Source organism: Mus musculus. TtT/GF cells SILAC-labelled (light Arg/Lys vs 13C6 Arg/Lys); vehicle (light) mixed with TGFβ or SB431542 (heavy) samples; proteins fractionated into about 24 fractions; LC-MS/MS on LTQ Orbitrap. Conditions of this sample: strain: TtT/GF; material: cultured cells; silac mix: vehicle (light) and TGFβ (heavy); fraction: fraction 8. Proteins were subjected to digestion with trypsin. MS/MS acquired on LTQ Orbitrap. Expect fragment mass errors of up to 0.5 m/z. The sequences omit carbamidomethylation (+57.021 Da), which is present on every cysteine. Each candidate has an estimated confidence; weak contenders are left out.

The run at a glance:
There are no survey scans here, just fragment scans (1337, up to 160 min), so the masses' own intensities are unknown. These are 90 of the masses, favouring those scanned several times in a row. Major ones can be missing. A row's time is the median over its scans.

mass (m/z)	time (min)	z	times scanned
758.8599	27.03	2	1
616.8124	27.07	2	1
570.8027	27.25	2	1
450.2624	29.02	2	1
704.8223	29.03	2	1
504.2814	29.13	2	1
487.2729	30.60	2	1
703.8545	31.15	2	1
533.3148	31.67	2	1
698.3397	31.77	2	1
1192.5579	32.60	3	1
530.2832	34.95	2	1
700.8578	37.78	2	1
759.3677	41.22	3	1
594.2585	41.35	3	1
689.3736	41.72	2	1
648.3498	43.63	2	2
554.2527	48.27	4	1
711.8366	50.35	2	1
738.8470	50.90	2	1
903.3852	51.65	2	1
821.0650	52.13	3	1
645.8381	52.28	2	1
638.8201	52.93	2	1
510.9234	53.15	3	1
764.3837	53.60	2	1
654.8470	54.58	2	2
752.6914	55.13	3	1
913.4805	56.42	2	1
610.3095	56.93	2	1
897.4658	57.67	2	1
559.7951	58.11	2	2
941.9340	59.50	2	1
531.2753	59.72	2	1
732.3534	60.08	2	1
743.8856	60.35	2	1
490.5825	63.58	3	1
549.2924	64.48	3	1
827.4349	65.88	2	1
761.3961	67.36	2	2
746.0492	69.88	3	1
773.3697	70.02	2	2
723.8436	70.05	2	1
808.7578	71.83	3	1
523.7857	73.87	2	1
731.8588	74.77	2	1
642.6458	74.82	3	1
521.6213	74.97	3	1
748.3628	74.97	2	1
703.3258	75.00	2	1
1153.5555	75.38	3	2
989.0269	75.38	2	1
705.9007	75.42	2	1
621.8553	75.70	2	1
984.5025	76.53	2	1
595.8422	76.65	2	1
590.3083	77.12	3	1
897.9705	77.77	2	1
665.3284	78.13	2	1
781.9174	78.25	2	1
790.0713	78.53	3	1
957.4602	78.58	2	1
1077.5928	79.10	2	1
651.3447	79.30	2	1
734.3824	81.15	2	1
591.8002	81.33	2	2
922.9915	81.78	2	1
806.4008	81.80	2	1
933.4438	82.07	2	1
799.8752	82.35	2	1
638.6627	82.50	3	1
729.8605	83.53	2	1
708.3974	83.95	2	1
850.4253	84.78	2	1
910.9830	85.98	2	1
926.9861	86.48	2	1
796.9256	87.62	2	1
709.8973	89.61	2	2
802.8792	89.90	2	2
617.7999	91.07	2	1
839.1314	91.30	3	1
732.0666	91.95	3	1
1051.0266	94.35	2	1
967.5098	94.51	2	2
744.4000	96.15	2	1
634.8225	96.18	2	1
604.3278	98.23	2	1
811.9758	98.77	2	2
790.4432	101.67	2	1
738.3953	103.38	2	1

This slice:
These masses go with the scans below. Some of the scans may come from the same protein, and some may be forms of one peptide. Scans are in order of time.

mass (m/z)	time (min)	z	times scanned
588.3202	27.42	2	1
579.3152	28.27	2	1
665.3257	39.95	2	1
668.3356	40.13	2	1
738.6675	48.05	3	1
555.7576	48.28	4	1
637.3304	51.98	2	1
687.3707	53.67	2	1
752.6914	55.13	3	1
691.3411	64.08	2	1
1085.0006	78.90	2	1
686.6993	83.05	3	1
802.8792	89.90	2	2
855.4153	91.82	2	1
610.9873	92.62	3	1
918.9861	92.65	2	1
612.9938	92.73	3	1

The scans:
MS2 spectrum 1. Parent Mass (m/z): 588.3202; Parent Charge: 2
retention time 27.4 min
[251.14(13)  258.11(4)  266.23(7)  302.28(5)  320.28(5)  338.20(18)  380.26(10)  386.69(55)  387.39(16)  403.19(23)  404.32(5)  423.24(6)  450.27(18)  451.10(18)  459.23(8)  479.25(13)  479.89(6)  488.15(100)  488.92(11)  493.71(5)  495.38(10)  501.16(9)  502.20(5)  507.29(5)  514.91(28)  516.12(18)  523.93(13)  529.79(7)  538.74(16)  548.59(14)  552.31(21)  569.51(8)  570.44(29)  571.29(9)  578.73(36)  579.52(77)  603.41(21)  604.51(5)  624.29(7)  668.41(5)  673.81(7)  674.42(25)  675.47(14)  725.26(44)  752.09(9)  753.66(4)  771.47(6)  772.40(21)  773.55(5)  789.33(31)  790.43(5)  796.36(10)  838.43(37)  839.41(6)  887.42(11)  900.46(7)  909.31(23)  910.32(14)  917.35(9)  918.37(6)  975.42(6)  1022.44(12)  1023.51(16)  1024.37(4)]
Rank 1: VTHLTEDLNK(+6.02) - very high
Ions assigned:
y8(2+): 488.15
p-H2O(2+): 579.52
y6: 725.26
y7: 838.43
b8: 909.31
b5: 552.31
b3: 338.20
y9(2+): 538.74
b9: 1023.51
b8 M+1: 910.32
y3: 380.26
y4: 495.38
b7: 796.36
y9-H2O(2+): 529.79
y5: 624.29
y8: 975.42
a4: 423.24
y7 M+1: 839.41
b3-H2O: 320.28
b9 M+1: 1024.37

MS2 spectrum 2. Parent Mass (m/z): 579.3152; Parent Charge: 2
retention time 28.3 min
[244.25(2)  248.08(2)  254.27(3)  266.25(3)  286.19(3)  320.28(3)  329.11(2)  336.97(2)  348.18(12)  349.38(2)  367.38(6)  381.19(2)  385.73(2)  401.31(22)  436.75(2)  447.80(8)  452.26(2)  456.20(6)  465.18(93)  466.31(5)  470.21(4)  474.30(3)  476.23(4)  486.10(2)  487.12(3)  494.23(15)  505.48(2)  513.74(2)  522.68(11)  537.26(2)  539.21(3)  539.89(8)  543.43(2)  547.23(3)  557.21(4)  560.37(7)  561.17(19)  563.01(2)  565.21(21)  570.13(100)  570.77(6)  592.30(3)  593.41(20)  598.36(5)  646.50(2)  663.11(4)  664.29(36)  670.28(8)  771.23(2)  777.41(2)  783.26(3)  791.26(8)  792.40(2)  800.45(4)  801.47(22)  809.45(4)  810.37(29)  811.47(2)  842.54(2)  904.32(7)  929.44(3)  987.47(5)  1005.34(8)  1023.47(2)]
Rank 1: LDGAHAPELTK(+6.02) - very high
Ions assigned:
p-H2O(2+): 570.13
y9(2+): 465.18
y6: 664.29
y7(2+): 401.31
y7: 801.47
b6: 565.21
y5: 593.41
b5: 494.23
y10(2+): 522.68
b8: 791.26
b10: 1005.34
b9: 904.32
y3: 367.38
b10-H2O: 987.47
b5-H2O: 476.23
y9: 929.44
y2: 254.27
b6-H2O: 547.23
b3: 286.19
a6: 537.26
b8 M+1: 792.40
a4: 329.11

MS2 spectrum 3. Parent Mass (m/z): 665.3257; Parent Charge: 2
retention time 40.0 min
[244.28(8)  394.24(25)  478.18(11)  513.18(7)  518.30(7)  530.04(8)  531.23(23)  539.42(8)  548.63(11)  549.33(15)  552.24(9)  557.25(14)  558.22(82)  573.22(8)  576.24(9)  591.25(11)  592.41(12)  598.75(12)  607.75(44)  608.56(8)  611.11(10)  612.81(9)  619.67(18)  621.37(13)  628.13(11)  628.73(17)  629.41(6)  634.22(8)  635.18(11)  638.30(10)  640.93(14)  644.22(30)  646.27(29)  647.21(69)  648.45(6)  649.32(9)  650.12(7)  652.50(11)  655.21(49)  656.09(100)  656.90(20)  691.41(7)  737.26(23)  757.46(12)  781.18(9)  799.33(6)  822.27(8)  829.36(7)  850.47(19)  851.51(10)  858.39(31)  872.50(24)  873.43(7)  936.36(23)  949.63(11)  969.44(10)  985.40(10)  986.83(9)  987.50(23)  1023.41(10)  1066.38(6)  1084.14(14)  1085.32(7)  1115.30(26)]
Rank 1: DVGAETLLHSCK - very high
Ions assigned:
p-H2O(2+): 656.09
y10(2+): 558.22
y11(2+): 607.75
y7: 858.39
y5: 644.22
y10: 1115.30
y3: 394.24
y4: 531.23
y8: 987.50
b9: 936.36
y6: 757.46
b11(2+): 592.41
b10: 1023.41
y8-H2O: 969.44
b6: 573.22
a3: 244.28
y9(2+): 530.04
y4-H2O: 513.18
b8: 799.33

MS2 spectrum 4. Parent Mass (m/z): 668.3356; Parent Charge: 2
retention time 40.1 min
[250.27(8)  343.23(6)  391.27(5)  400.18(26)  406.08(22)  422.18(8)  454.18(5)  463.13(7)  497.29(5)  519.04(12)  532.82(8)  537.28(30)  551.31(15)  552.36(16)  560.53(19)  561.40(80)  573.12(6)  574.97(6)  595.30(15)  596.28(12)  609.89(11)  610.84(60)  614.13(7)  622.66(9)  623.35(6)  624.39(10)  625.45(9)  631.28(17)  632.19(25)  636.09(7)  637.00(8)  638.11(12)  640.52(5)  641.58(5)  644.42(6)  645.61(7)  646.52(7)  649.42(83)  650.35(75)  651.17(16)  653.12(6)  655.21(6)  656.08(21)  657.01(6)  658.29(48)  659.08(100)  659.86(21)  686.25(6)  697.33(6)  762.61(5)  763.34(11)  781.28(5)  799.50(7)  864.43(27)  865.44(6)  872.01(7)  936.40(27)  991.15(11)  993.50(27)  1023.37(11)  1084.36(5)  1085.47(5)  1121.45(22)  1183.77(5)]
Against scan 3, the neutral mass is about 6.02 Da heavier. Shared peaks include that scan's b6, b8, b9 and b10. Moved by the same mass: that scan's y3 to 400.18, y4 to 537.28, y5 to 650.35, y6 to 763.34, y7 to 864.43.
Rank 1: DVGAETLLHSCK(+6.02) - very high
Ions assigned:
p-H2O(2+): 659.08
y10(2+): 561.40
y5: 650.35
y11(2+): 610.84
a7: 658.29
y4: 537.28
y7: 864.43
b9: 936.40
y8: 993.50
y3: 400.18
y10: 1121.45
y5 M+1: 651.17
y10-H2O(2+): 552.36
b10: 1023.37
y6: 763.34
y9(2+): 532.82
b8: 799.50
b7: 686.25
b4: 343.23
y7 M+1: 865.44
b6: 573.12
b5-H2O: 454.18
y8(2+): 497.29

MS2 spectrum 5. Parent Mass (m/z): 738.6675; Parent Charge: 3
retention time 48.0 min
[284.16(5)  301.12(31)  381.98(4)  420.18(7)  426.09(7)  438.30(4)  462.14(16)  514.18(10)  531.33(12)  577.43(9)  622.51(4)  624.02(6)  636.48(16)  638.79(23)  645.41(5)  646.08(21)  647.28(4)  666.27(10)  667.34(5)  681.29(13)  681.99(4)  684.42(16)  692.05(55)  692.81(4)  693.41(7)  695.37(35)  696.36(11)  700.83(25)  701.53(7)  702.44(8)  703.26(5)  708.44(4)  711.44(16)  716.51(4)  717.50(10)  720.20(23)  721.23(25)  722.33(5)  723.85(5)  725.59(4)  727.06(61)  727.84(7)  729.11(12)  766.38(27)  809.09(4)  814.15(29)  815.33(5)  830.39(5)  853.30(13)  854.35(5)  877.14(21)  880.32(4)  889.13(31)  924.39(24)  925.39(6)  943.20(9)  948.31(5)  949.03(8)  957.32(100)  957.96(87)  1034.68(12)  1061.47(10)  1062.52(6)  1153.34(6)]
Rank 1: YHHCTDEPLHAIYDSVEK - very high
Ions assigned:
y16(2+): 957.32
b2: 301.12
y15(2+): 889.13
b6: 814.15
y12(2+): 700.83
y8: 924.39
y16(3+): 638.79
b14(2+): 877.14
b10(2+): 646.08
y17(3+): 684.42
y4: 462.14
y11(2+): 636.48
y7: 853.30
b11(2+): 681.29
b17(2+): 1034.68
y9(2+): 531.33
y9: 1061.47
b9(2+): 577.43
b7: 943.20
b9: 1153.34
y8 M+1: 925.39
y9 M+1: 1062.52
b6 M+1: 815.33
y7 M+1: 854.35
y16-H2O(2+): 948.31

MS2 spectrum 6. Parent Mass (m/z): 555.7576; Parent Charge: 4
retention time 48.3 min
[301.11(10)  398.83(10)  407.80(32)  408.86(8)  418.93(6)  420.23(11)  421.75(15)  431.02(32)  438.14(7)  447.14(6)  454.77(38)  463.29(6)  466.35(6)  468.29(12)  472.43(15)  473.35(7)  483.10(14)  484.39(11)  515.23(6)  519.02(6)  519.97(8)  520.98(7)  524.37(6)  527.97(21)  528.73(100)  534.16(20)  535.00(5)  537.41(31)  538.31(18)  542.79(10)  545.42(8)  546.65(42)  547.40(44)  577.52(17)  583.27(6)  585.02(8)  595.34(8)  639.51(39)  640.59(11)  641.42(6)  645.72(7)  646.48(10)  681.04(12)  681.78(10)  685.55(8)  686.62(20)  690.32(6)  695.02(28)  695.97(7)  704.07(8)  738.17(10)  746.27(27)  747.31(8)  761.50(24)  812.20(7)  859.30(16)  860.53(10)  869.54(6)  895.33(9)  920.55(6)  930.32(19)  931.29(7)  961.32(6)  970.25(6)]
Compared with scan 5, this peptide measures about 6.02 Da heavier. Shared peaks include scan 5's b2, b9(2+), b10(2+) and b11(2+). Shifted by that mass, divided by the ion's charge: scan 5's y4 to 468.29, y7 to 859.30, y8 to 930.32, y9(2+) to 534.16, y11(2+) to 639.51.
Rank 1: YHHCTDEPLHAIYDSVEK(+6.02) - very high
Ions assigned:
b13(3+): 546.65
y11(2+): 639.51
b11(3+): 454.77
b10(3+): 431.02
b6(2+): 407.80
y6: 746.27
y13(2+): 761.50
y9(2+): 534.16
y17(3+): 686.62
y8: 930.32
b9(2+): 577.52
y7: 859.30
y4: 468.29
b12(2+): 738.17
b11(2+): 681.78
b2: 301.11
y6 M+1: 747.31
y12(2+): 704.07
b3: 438.14
b10(2+): 645.72
y8 M+1: 931.29
b15(2+): 920.55
y5: 583.27

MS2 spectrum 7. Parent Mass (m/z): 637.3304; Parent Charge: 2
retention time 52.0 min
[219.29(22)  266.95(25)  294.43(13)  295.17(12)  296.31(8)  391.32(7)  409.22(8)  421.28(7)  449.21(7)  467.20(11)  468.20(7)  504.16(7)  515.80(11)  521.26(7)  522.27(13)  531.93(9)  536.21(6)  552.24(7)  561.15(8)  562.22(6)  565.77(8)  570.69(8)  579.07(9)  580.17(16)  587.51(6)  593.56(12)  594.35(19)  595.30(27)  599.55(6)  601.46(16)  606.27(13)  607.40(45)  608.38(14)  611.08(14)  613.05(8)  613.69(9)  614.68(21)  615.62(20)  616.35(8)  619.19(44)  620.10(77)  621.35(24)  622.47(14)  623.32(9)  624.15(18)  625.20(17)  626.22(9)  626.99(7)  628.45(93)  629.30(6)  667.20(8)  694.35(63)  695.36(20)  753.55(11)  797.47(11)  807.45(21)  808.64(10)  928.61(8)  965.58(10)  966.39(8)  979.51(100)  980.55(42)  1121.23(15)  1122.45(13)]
Rank 1: YMGDLSGGQVLK(+6.02) - moderate
Ions assigned:
y10: 979.51
p-H2O(2+): 628.45
y7: 694.35
y6: 607.40
y10 M+1: 980.55
y8: 807.45
y7 M+1: 695.36
b5: 580.17
y6 M+1: 608.38
b2: 295.17
b4: 467.20
y8 M+1: 808.64
b6: 667.20
a5: 552.24
b4-H2O: 449.21

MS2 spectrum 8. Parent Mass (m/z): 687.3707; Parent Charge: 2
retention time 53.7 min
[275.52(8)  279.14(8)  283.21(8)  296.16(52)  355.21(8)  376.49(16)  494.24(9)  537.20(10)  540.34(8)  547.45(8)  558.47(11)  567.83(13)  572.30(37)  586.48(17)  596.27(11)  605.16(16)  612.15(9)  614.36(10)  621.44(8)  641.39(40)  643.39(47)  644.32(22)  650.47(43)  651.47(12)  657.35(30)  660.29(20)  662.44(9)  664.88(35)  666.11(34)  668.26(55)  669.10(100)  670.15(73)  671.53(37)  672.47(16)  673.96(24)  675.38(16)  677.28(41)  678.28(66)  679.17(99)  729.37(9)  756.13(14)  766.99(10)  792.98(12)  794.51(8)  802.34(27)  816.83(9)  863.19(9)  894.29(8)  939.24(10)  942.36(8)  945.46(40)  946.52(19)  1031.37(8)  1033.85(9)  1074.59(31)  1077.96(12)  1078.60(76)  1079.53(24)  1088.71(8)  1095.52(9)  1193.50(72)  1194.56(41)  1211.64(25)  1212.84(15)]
Rank 1: R(+6.02)HEFLIFEDR(+6.02) - very high
Ions assigned:
b8: 1078.60
b9: 1193.50
p-H2O(2+): 678.28
y2: 296.16
b9 M+1: 1194.56
y7: 945.46
y4: 572.30
y8: 1074.59
b6: 802.34
y9: 1211.64
b8 M+1: 1079.53
y7 M+1: 946.52
b2-NH3: 283.21
y2-NH3: 279.14

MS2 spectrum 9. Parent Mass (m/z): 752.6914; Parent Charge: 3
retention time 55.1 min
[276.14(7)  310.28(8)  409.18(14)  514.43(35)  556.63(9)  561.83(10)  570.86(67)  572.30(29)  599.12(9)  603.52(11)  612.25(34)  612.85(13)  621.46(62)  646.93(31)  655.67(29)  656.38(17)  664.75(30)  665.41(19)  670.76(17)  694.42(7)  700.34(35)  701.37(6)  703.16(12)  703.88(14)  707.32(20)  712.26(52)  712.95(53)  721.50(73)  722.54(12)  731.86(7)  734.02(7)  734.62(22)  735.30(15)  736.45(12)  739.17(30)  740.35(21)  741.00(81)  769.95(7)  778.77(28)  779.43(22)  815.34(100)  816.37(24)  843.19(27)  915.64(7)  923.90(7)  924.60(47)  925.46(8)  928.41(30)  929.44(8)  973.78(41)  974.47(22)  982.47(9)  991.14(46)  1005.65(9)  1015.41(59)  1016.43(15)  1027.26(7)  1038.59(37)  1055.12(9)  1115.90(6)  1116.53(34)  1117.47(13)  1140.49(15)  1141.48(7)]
Rank 1: FQSSHHSTDITSLDQYVER(+6.02) - very high
Ions assigned:
y6: 815.34
b13(2+): 721.50
b10(2+): 570.86
b11(2+): 621.46
y8: 1015.41
b13-H2O(2+): 712.26
b16(2+): 924.60
y17(2+): 991.14
b17(2+): 973.78
b18(2+): 1038.59
y5: 700.34
b9(2+): 514.43
b11-H2O(2+): 612.25
y9: 1116.53
b12(2+): 664.75
y7: 928.41
y4: 572.30
b14(2+): 778.77
b15(2+): 843.19
y6 M+1: 816.37
b6-NH3: 707.32
y8 M+1: 1016.43
b10: 1140.49
y18(3+): 703.88
y3: 409.18
y9 M+1: 1117.47
b10-H2O(2+): 561.83
y18(2+): 1055.12
y2: 310.28
y7 M+1: 929.44
b14-H2O(2+): 769.95
b2: 276.14
b9: 1027.26
b10 M+1: 1141.48
y5 M+1: 701.37

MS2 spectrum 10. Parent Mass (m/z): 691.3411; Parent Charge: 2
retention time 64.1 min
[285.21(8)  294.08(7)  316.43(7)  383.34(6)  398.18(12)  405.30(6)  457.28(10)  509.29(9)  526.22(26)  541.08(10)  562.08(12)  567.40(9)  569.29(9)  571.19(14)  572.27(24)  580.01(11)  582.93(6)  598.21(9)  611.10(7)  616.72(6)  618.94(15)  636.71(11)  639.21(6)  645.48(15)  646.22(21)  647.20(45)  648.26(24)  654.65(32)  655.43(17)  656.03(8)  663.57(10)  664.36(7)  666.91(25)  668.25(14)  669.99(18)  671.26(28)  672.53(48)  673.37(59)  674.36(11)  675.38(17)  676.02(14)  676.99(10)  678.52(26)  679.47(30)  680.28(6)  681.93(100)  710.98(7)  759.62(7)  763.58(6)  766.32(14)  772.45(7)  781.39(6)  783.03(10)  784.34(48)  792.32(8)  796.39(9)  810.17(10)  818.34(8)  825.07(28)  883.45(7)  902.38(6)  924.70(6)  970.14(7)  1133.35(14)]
Rank 1: FTYSVLVDGCSK(+6.02) - very high
Ions assigned:
p-H2O(2+): 681.93
y7: 784.34
y6: 671.26
y5: 572.27
y10: 1133.35
y7-H2O: 766.32
y4: 457.28
b5: 598.21
y10(2+): 567.40
b7-H2O: 792.32
y8: 883.45

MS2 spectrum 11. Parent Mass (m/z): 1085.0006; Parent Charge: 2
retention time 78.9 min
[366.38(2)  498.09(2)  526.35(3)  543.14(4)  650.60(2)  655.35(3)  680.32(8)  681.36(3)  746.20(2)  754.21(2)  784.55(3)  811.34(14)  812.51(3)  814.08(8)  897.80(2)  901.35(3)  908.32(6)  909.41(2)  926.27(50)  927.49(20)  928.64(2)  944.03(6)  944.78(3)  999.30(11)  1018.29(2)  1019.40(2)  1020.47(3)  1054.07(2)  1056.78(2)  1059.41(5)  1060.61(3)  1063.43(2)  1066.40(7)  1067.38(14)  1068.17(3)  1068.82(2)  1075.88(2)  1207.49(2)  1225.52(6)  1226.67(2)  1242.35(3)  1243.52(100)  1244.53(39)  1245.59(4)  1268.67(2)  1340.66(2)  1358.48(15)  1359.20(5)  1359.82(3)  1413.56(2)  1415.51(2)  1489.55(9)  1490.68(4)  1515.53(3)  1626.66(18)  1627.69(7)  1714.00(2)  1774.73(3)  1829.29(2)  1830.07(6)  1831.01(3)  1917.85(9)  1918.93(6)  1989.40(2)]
Rank 1: GPQLFHMDPSGTFVQCDAR(+6.02) - very high
Ions assigned:
y11: 1243.52
b8: 926.27
y11 M+1: 1244.53
y14: 1626.66
y12: 1358.48
b7: 811.34
y17-H2O(2+) or y17-NH3(2+): 999.30
y13: 1489.55
b17: 1917.85
y14(2+): 814.08
b6: 680.32
y14 M+1: 1627.69
y16(2+): 944.03
b8-H2O: 908.32
b17 M+1: 1918.93
y11-H2O: 1225.52
y9: 1059.41
y13 M+1: 1490.68
b5: 543.14
y5: 655.35
a16: 1774.73
b6 M+1: 681.36
b7 M+1: 812.51
y7: 901.35
y11-H2O M+1: 1226.67
b12: 1268.67
y6: 754.21
b13: 1415.51

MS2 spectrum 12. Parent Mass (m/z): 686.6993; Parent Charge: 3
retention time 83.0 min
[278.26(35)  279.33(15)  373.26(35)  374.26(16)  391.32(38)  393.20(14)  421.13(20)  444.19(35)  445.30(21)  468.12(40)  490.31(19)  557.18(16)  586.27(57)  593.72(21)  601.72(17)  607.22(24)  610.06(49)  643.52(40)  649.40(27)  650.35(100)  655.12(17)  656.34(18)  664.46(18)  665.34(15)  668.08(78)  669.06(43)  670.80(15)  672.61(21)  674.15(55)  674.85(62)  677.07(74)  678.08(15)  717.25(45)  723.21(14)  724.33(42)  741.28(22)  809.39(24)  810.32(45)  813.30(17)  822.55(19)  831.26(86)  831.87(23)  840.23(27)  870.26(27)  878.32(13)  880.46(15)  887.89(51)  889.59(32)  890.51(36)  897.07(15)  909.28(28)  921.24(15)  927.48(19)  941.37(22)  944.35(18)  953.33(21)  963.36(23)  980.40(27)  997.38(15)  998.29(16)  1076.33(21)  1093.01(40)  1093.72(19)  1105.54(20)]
Rank 1: ETAHWK(+6.02)PPPWNDVDILK(+6.02) - very high
Ions assigned:
y11(2+): 650.35
y15(3+) or b10-H2O(2+): 610.06
y12(2+): 717.25
y13(2+): 810.32
b5-H2O: 607.22
b8 or b16(2+): 953.33
y9: 1105.54
b4-H2O: 421.13
y7: 822.55
y10(2+): 601.72
b15(2+): 897.07

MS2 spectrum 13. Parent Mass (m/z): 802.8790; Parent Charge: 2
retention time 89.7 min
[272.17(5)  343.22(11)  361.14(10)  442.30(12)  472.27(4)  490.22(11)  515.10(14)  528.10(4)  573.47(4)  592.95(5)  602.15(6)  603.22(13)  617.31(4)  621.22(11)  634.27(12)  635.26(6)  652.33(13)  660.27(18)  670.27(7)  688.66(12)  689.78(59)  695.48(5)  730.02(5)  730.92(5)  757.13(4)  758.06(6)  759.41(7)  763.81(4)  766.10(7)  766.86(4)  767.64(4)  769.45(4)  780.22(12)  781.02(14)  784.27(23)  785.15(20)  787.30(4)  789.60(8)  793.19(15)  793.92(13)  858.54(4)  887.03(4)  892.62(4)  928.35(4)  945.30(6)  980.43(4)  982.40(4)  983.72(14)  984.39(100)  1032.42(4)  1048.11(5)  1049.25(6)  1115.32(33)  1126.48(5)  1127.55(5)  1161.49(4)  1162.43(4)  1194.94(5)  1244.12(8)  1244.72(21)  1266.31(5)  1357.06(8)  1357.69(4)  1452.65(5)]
Rank 1: CSIEMPNISYAWK(+6.02) - very high
Ions assigned:
y8: 984.39
y9: 1115.32
y10: 1244.72
y5: 660.27
p-H2O(2+): 793.92
b5-H2O: 603.22
b3-H2O: 343.22
b5: 621.22
b4: 490.22
b3: 361.14
b8: 945.30
b11: 1266.31
b12: 1452.65
b4-H2O: 472.27
y4: 573.47
b9: 1032.42
b8-NH3: 928.35
y11: 1357.69

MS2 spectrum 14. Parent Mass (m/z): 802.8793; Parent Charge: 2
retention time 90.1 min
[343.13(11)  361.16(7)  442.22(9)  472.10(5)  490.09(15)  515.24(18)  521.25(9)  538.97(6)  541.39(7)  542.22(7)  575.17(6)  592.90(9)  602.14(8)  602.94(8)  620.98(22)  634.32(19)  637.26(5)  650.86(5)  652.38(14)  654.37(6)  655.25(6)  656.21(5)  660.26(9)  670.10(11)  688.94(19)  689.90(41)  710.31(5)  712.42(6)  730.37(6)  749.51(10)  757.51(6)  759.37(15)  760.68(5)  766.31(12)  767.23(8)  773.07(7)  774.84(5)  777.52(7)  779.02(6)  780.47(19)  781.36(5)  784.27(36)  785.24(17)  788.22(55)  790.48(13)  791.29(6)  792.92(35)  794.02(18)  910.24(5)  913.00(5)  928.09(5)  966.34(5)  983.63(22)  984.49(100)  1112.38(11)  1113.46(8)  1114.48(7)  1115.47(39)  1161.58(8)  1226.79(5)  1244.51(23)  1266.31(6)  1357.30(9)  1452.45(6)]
Same precursor as scan 13 and at about the same time. Shared peaks include that scan's b3, b4, b12, y5, y8, y9 and y10.
Rank 1: CSIEMPNISYAWK(+6.02) - very high
Ions assigned:
y8: 984.49
y9: 1115.47
y10: 1244.51
b4: 490.09
b3-H2O: 343.13
y5: 660.26
b3: 361.16
b12: 1452.45
b4-H2O: 472.10
y8-H2O: 966.34

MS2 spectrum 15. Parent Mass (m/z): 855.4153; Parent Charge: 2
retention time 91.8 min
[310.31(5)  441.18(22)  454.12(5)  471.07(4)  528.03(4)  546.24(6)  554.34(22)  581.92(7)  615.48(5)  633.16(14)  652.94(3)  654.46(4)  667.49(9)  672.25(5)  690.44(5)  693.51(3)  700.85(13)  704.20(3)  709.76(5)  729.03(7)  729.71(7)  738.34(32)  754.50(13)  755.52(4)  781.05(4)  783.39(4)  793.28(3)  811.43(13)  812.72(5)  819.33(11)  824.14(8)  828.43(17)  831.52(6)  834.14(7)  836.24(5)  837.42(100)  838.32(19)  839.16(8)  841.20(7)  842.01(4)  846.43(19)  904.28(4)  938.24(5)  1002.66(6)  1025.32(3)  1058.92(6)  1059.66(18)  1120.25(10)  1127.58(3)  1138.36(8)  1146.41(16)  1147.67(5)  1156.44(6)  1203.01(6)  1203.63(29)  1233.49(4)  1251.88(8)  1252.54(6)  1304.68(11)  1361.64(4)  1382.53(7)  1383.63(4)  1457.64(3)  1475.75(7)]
Rank 1: SFGGGTGSGFTSLLMER(+6.02) - very high
Ions assigned:
b10-H2O or y7-H2O: 837.42
y15(2+): 738.34
y11: 1203.63
y4: 554.34
y3: 441.18
p-H2O(2+): 846.43
y9: 1059.66
y10: 1146.41
b8-H2O: 633.16
y6: 754.50
y14-H2O(2+): 700.85
y12: 1304.68
y5: 667.49
y15: 1475.75
b15-H2O: 1382.53
y8: 1002.66
b13: 1156.44
b7-H2O: 546.24
y2: 310.31
b9-H2O: 690.44
b15-H2O M+1: 1383.63
y6 M+1: 755.52
y13: 1361.64
y12(2+): 652.94
b12-H2O: 1025.32
y15-H2O: 1457.64

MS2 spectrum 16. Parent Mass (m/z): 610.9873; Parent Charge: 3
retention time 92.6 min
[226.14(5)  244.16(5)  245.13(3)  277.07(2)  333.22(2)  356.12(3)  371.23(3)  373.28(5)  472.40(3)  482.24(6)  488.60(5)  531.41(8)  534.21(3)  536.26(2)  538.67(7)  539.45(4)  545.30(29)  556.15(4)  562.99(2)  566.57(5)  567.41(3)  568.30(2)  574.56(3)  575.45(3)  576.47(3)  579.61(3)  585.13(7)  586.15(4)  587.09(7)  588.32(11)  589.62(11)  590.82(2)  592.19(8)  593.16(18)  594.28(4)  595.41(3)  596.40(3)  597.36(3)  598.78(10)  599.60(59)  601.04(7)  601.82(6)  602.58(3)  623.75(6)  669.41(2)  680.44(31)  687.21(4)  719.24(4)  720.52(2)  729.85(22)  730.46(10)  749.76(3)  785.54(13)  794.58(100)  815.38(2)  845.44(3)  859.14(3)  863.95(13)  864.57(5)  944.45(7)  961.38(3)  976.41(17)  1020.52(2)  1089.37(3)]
Rank 1: NEEVLAVLGHELGHWK - very high
Ions assigned:
y14(2+): 794.58
y12(2+): 680.44
y13(2+): 729.85
y14-H2O(2+): 785.54
y10(2+): 588.32
y8(2+): 482.24
b2: 244.16
b3: 373.28
b2-H2O: 226.14
b4: 472.40
y15(2+): 859.14
b3-NH3: 356.12
y2: 333.22

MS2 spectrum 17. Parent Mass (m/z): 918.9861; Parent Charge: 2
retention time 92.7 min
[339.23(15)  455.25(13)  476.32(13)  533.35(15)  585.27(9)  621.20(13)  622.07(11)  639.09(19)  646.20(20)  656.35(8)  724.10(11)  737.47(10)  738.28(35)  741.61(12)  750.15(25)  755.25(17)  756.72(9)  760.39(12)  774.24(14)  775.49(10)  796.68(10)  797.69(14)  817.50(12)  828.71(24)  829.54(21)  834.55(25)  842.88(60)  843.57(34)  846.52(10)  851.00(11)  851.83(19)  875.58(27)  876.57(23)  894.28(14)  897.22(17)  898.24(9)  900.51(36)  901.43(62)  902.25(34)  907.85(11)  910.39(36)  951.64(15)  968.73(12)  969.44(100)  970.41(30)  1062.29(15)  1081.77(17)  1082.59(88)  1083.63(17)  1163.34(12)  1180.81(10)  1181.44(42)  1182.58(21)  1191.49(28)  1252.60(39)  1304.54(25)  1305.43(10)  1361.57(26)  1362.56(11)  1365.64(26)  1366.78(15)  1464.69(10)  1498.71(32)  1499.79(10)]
Rank 1: NEEVLAVLGHELGHWK(+6.02) - very high
Ions assigned:
y8: 969.44
y9: 1082.59
b15(2+): 842.88
y10: 1181.44
y11: 1252.60
b7-NH3: 738.28
b14: 1498.71
y8 M+1: 970.41
b11: 1191.49
y12: 1365.64
b13: 1361.57
b12: 1304.54
y10 M+1: 1182.58
y5: 646.20
b6-NH3: 639.09
y9 M+1: 1083.63
b7: 755.25
y2: 339.23
y12 M+1: 1366.78
y8-H2O(2+) or y3: 476.32
b13 M+1: 1362.56
y13: 1464.69
b14 M+1: 1499.79
b12 M+1: 1305.43
b5: 585.27
b6: 656.35

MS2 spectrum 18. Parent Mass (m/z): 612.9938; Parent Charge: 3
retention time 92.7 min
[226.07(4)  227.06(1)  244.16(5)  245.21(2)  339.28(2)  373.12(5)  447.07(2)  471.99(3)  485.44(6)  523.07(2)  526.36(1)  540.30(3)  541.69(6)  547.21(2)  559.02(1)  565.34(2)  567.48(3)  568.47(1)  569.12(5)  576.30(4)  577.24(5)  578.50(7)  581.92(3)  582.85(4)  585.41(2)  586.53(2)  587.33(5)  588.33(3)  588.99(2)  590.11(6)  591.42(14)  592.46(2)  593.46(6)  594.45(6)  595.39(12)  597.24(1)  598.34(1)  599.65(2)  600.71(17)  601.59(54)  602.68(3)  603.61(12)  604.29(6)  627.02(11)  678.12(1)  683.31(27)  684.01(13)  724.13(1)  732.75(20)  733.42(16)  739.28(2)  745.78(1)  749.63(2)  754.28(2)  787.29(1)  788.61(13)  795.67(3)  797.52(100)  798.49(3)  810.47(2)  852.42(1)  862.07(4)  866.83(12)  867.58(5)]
Compared with scan 16, this peptide measures about 6.02 Da heavier. Recurring here: that scan's b2 and b3. Shifted by that mass, divided by the ion's charge: that scan's y2 to 339.28, y8(2+) to 485.44, y10(2+) to 591.42, y12(2+) to 683.31, y13(2+) to 732.75.
Rank 1: NEEVLAVLGHELGHWK(+6.02) - very high
Ions assigned:
y14(2+): 797.52
y12(2+): 683.31
y13(2+): 732.75
y10(2+): 591.42
y14-H2O(2+): 788.61
y11(2+): 627.02
y8(2+): 485.44
b3: 373.12
b2: 244.16
y15(2+): 862.07
b2-H2O: 226.07
b5: 585.41
y2: 339.28

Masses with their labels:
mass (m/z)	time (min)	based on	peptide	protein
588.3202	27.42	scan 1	VTHLTEDLNK(+6.02)	Eea1
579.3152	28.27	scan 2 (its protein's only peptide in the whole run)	LDGAHAPELTK(+6.02)	Glrx3 (rests on one peptide)
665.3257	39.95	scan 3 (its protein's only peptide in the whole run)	DVGAETLLHSCK	Cndp2 (rests on one peptide)
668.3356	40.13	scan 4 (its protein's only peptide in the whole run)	DVGAETLLHSCK(+6.02)	Cndp2 (rests on one peptide)
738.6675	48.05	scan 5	YHHCTDEPLHAIYDSVEK	Asns
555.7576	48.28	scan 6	YHHCTDEPLHAIYDSVEK(+6.02)	Asns
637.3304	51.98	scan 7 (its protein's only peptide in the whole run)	YMGDLSGGQVLK(+6.02) (uncertain)	Hmox2, if the peptide is right (rests on one peptide)
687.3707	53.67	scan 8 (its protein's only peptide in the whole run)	R(+6.02)HEFLIFEDR(+6.02)	Umps (rests on one peptide)
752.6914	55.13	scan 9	FQSSHHSTDITSLDQYVER(+6.02)	Hsp90b1
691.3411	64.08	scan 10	FTYSVLVDGCSK(+6.02)	Col1a2
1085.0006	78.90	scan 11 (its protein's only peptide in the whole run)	GPQLFHMDPSGTFVQCDAR(+6.02)	Psma5 (rests on one peptide)
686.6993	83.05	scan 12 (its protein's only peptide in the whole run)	ETAHWK(+6.02)PPPWNDVDILK(+6.02)	Ndufs2 (rests on one peptide)
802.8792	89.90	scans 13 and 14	CSIEMPNISYAWK(+6.02)	Ddx21
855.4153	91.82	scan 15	SFGGGTGSGFTSLLMER(+6.02)	Tuba1a (or a close relative)
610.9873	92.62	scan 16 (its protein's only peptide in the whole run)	NEEVLAVLGHELGHWK	Zmpste24 (rests on one peptide)
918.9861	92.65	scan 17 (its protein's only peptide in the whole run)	NEEVLAVLGHELGHWK(+6.02)	Zmpste24 (rests on one peptide)
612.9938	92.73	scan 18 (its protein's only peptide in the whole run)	NEEVLAVLGHELGHWK(+6.02)	Zmpste24 (rests on one peptide)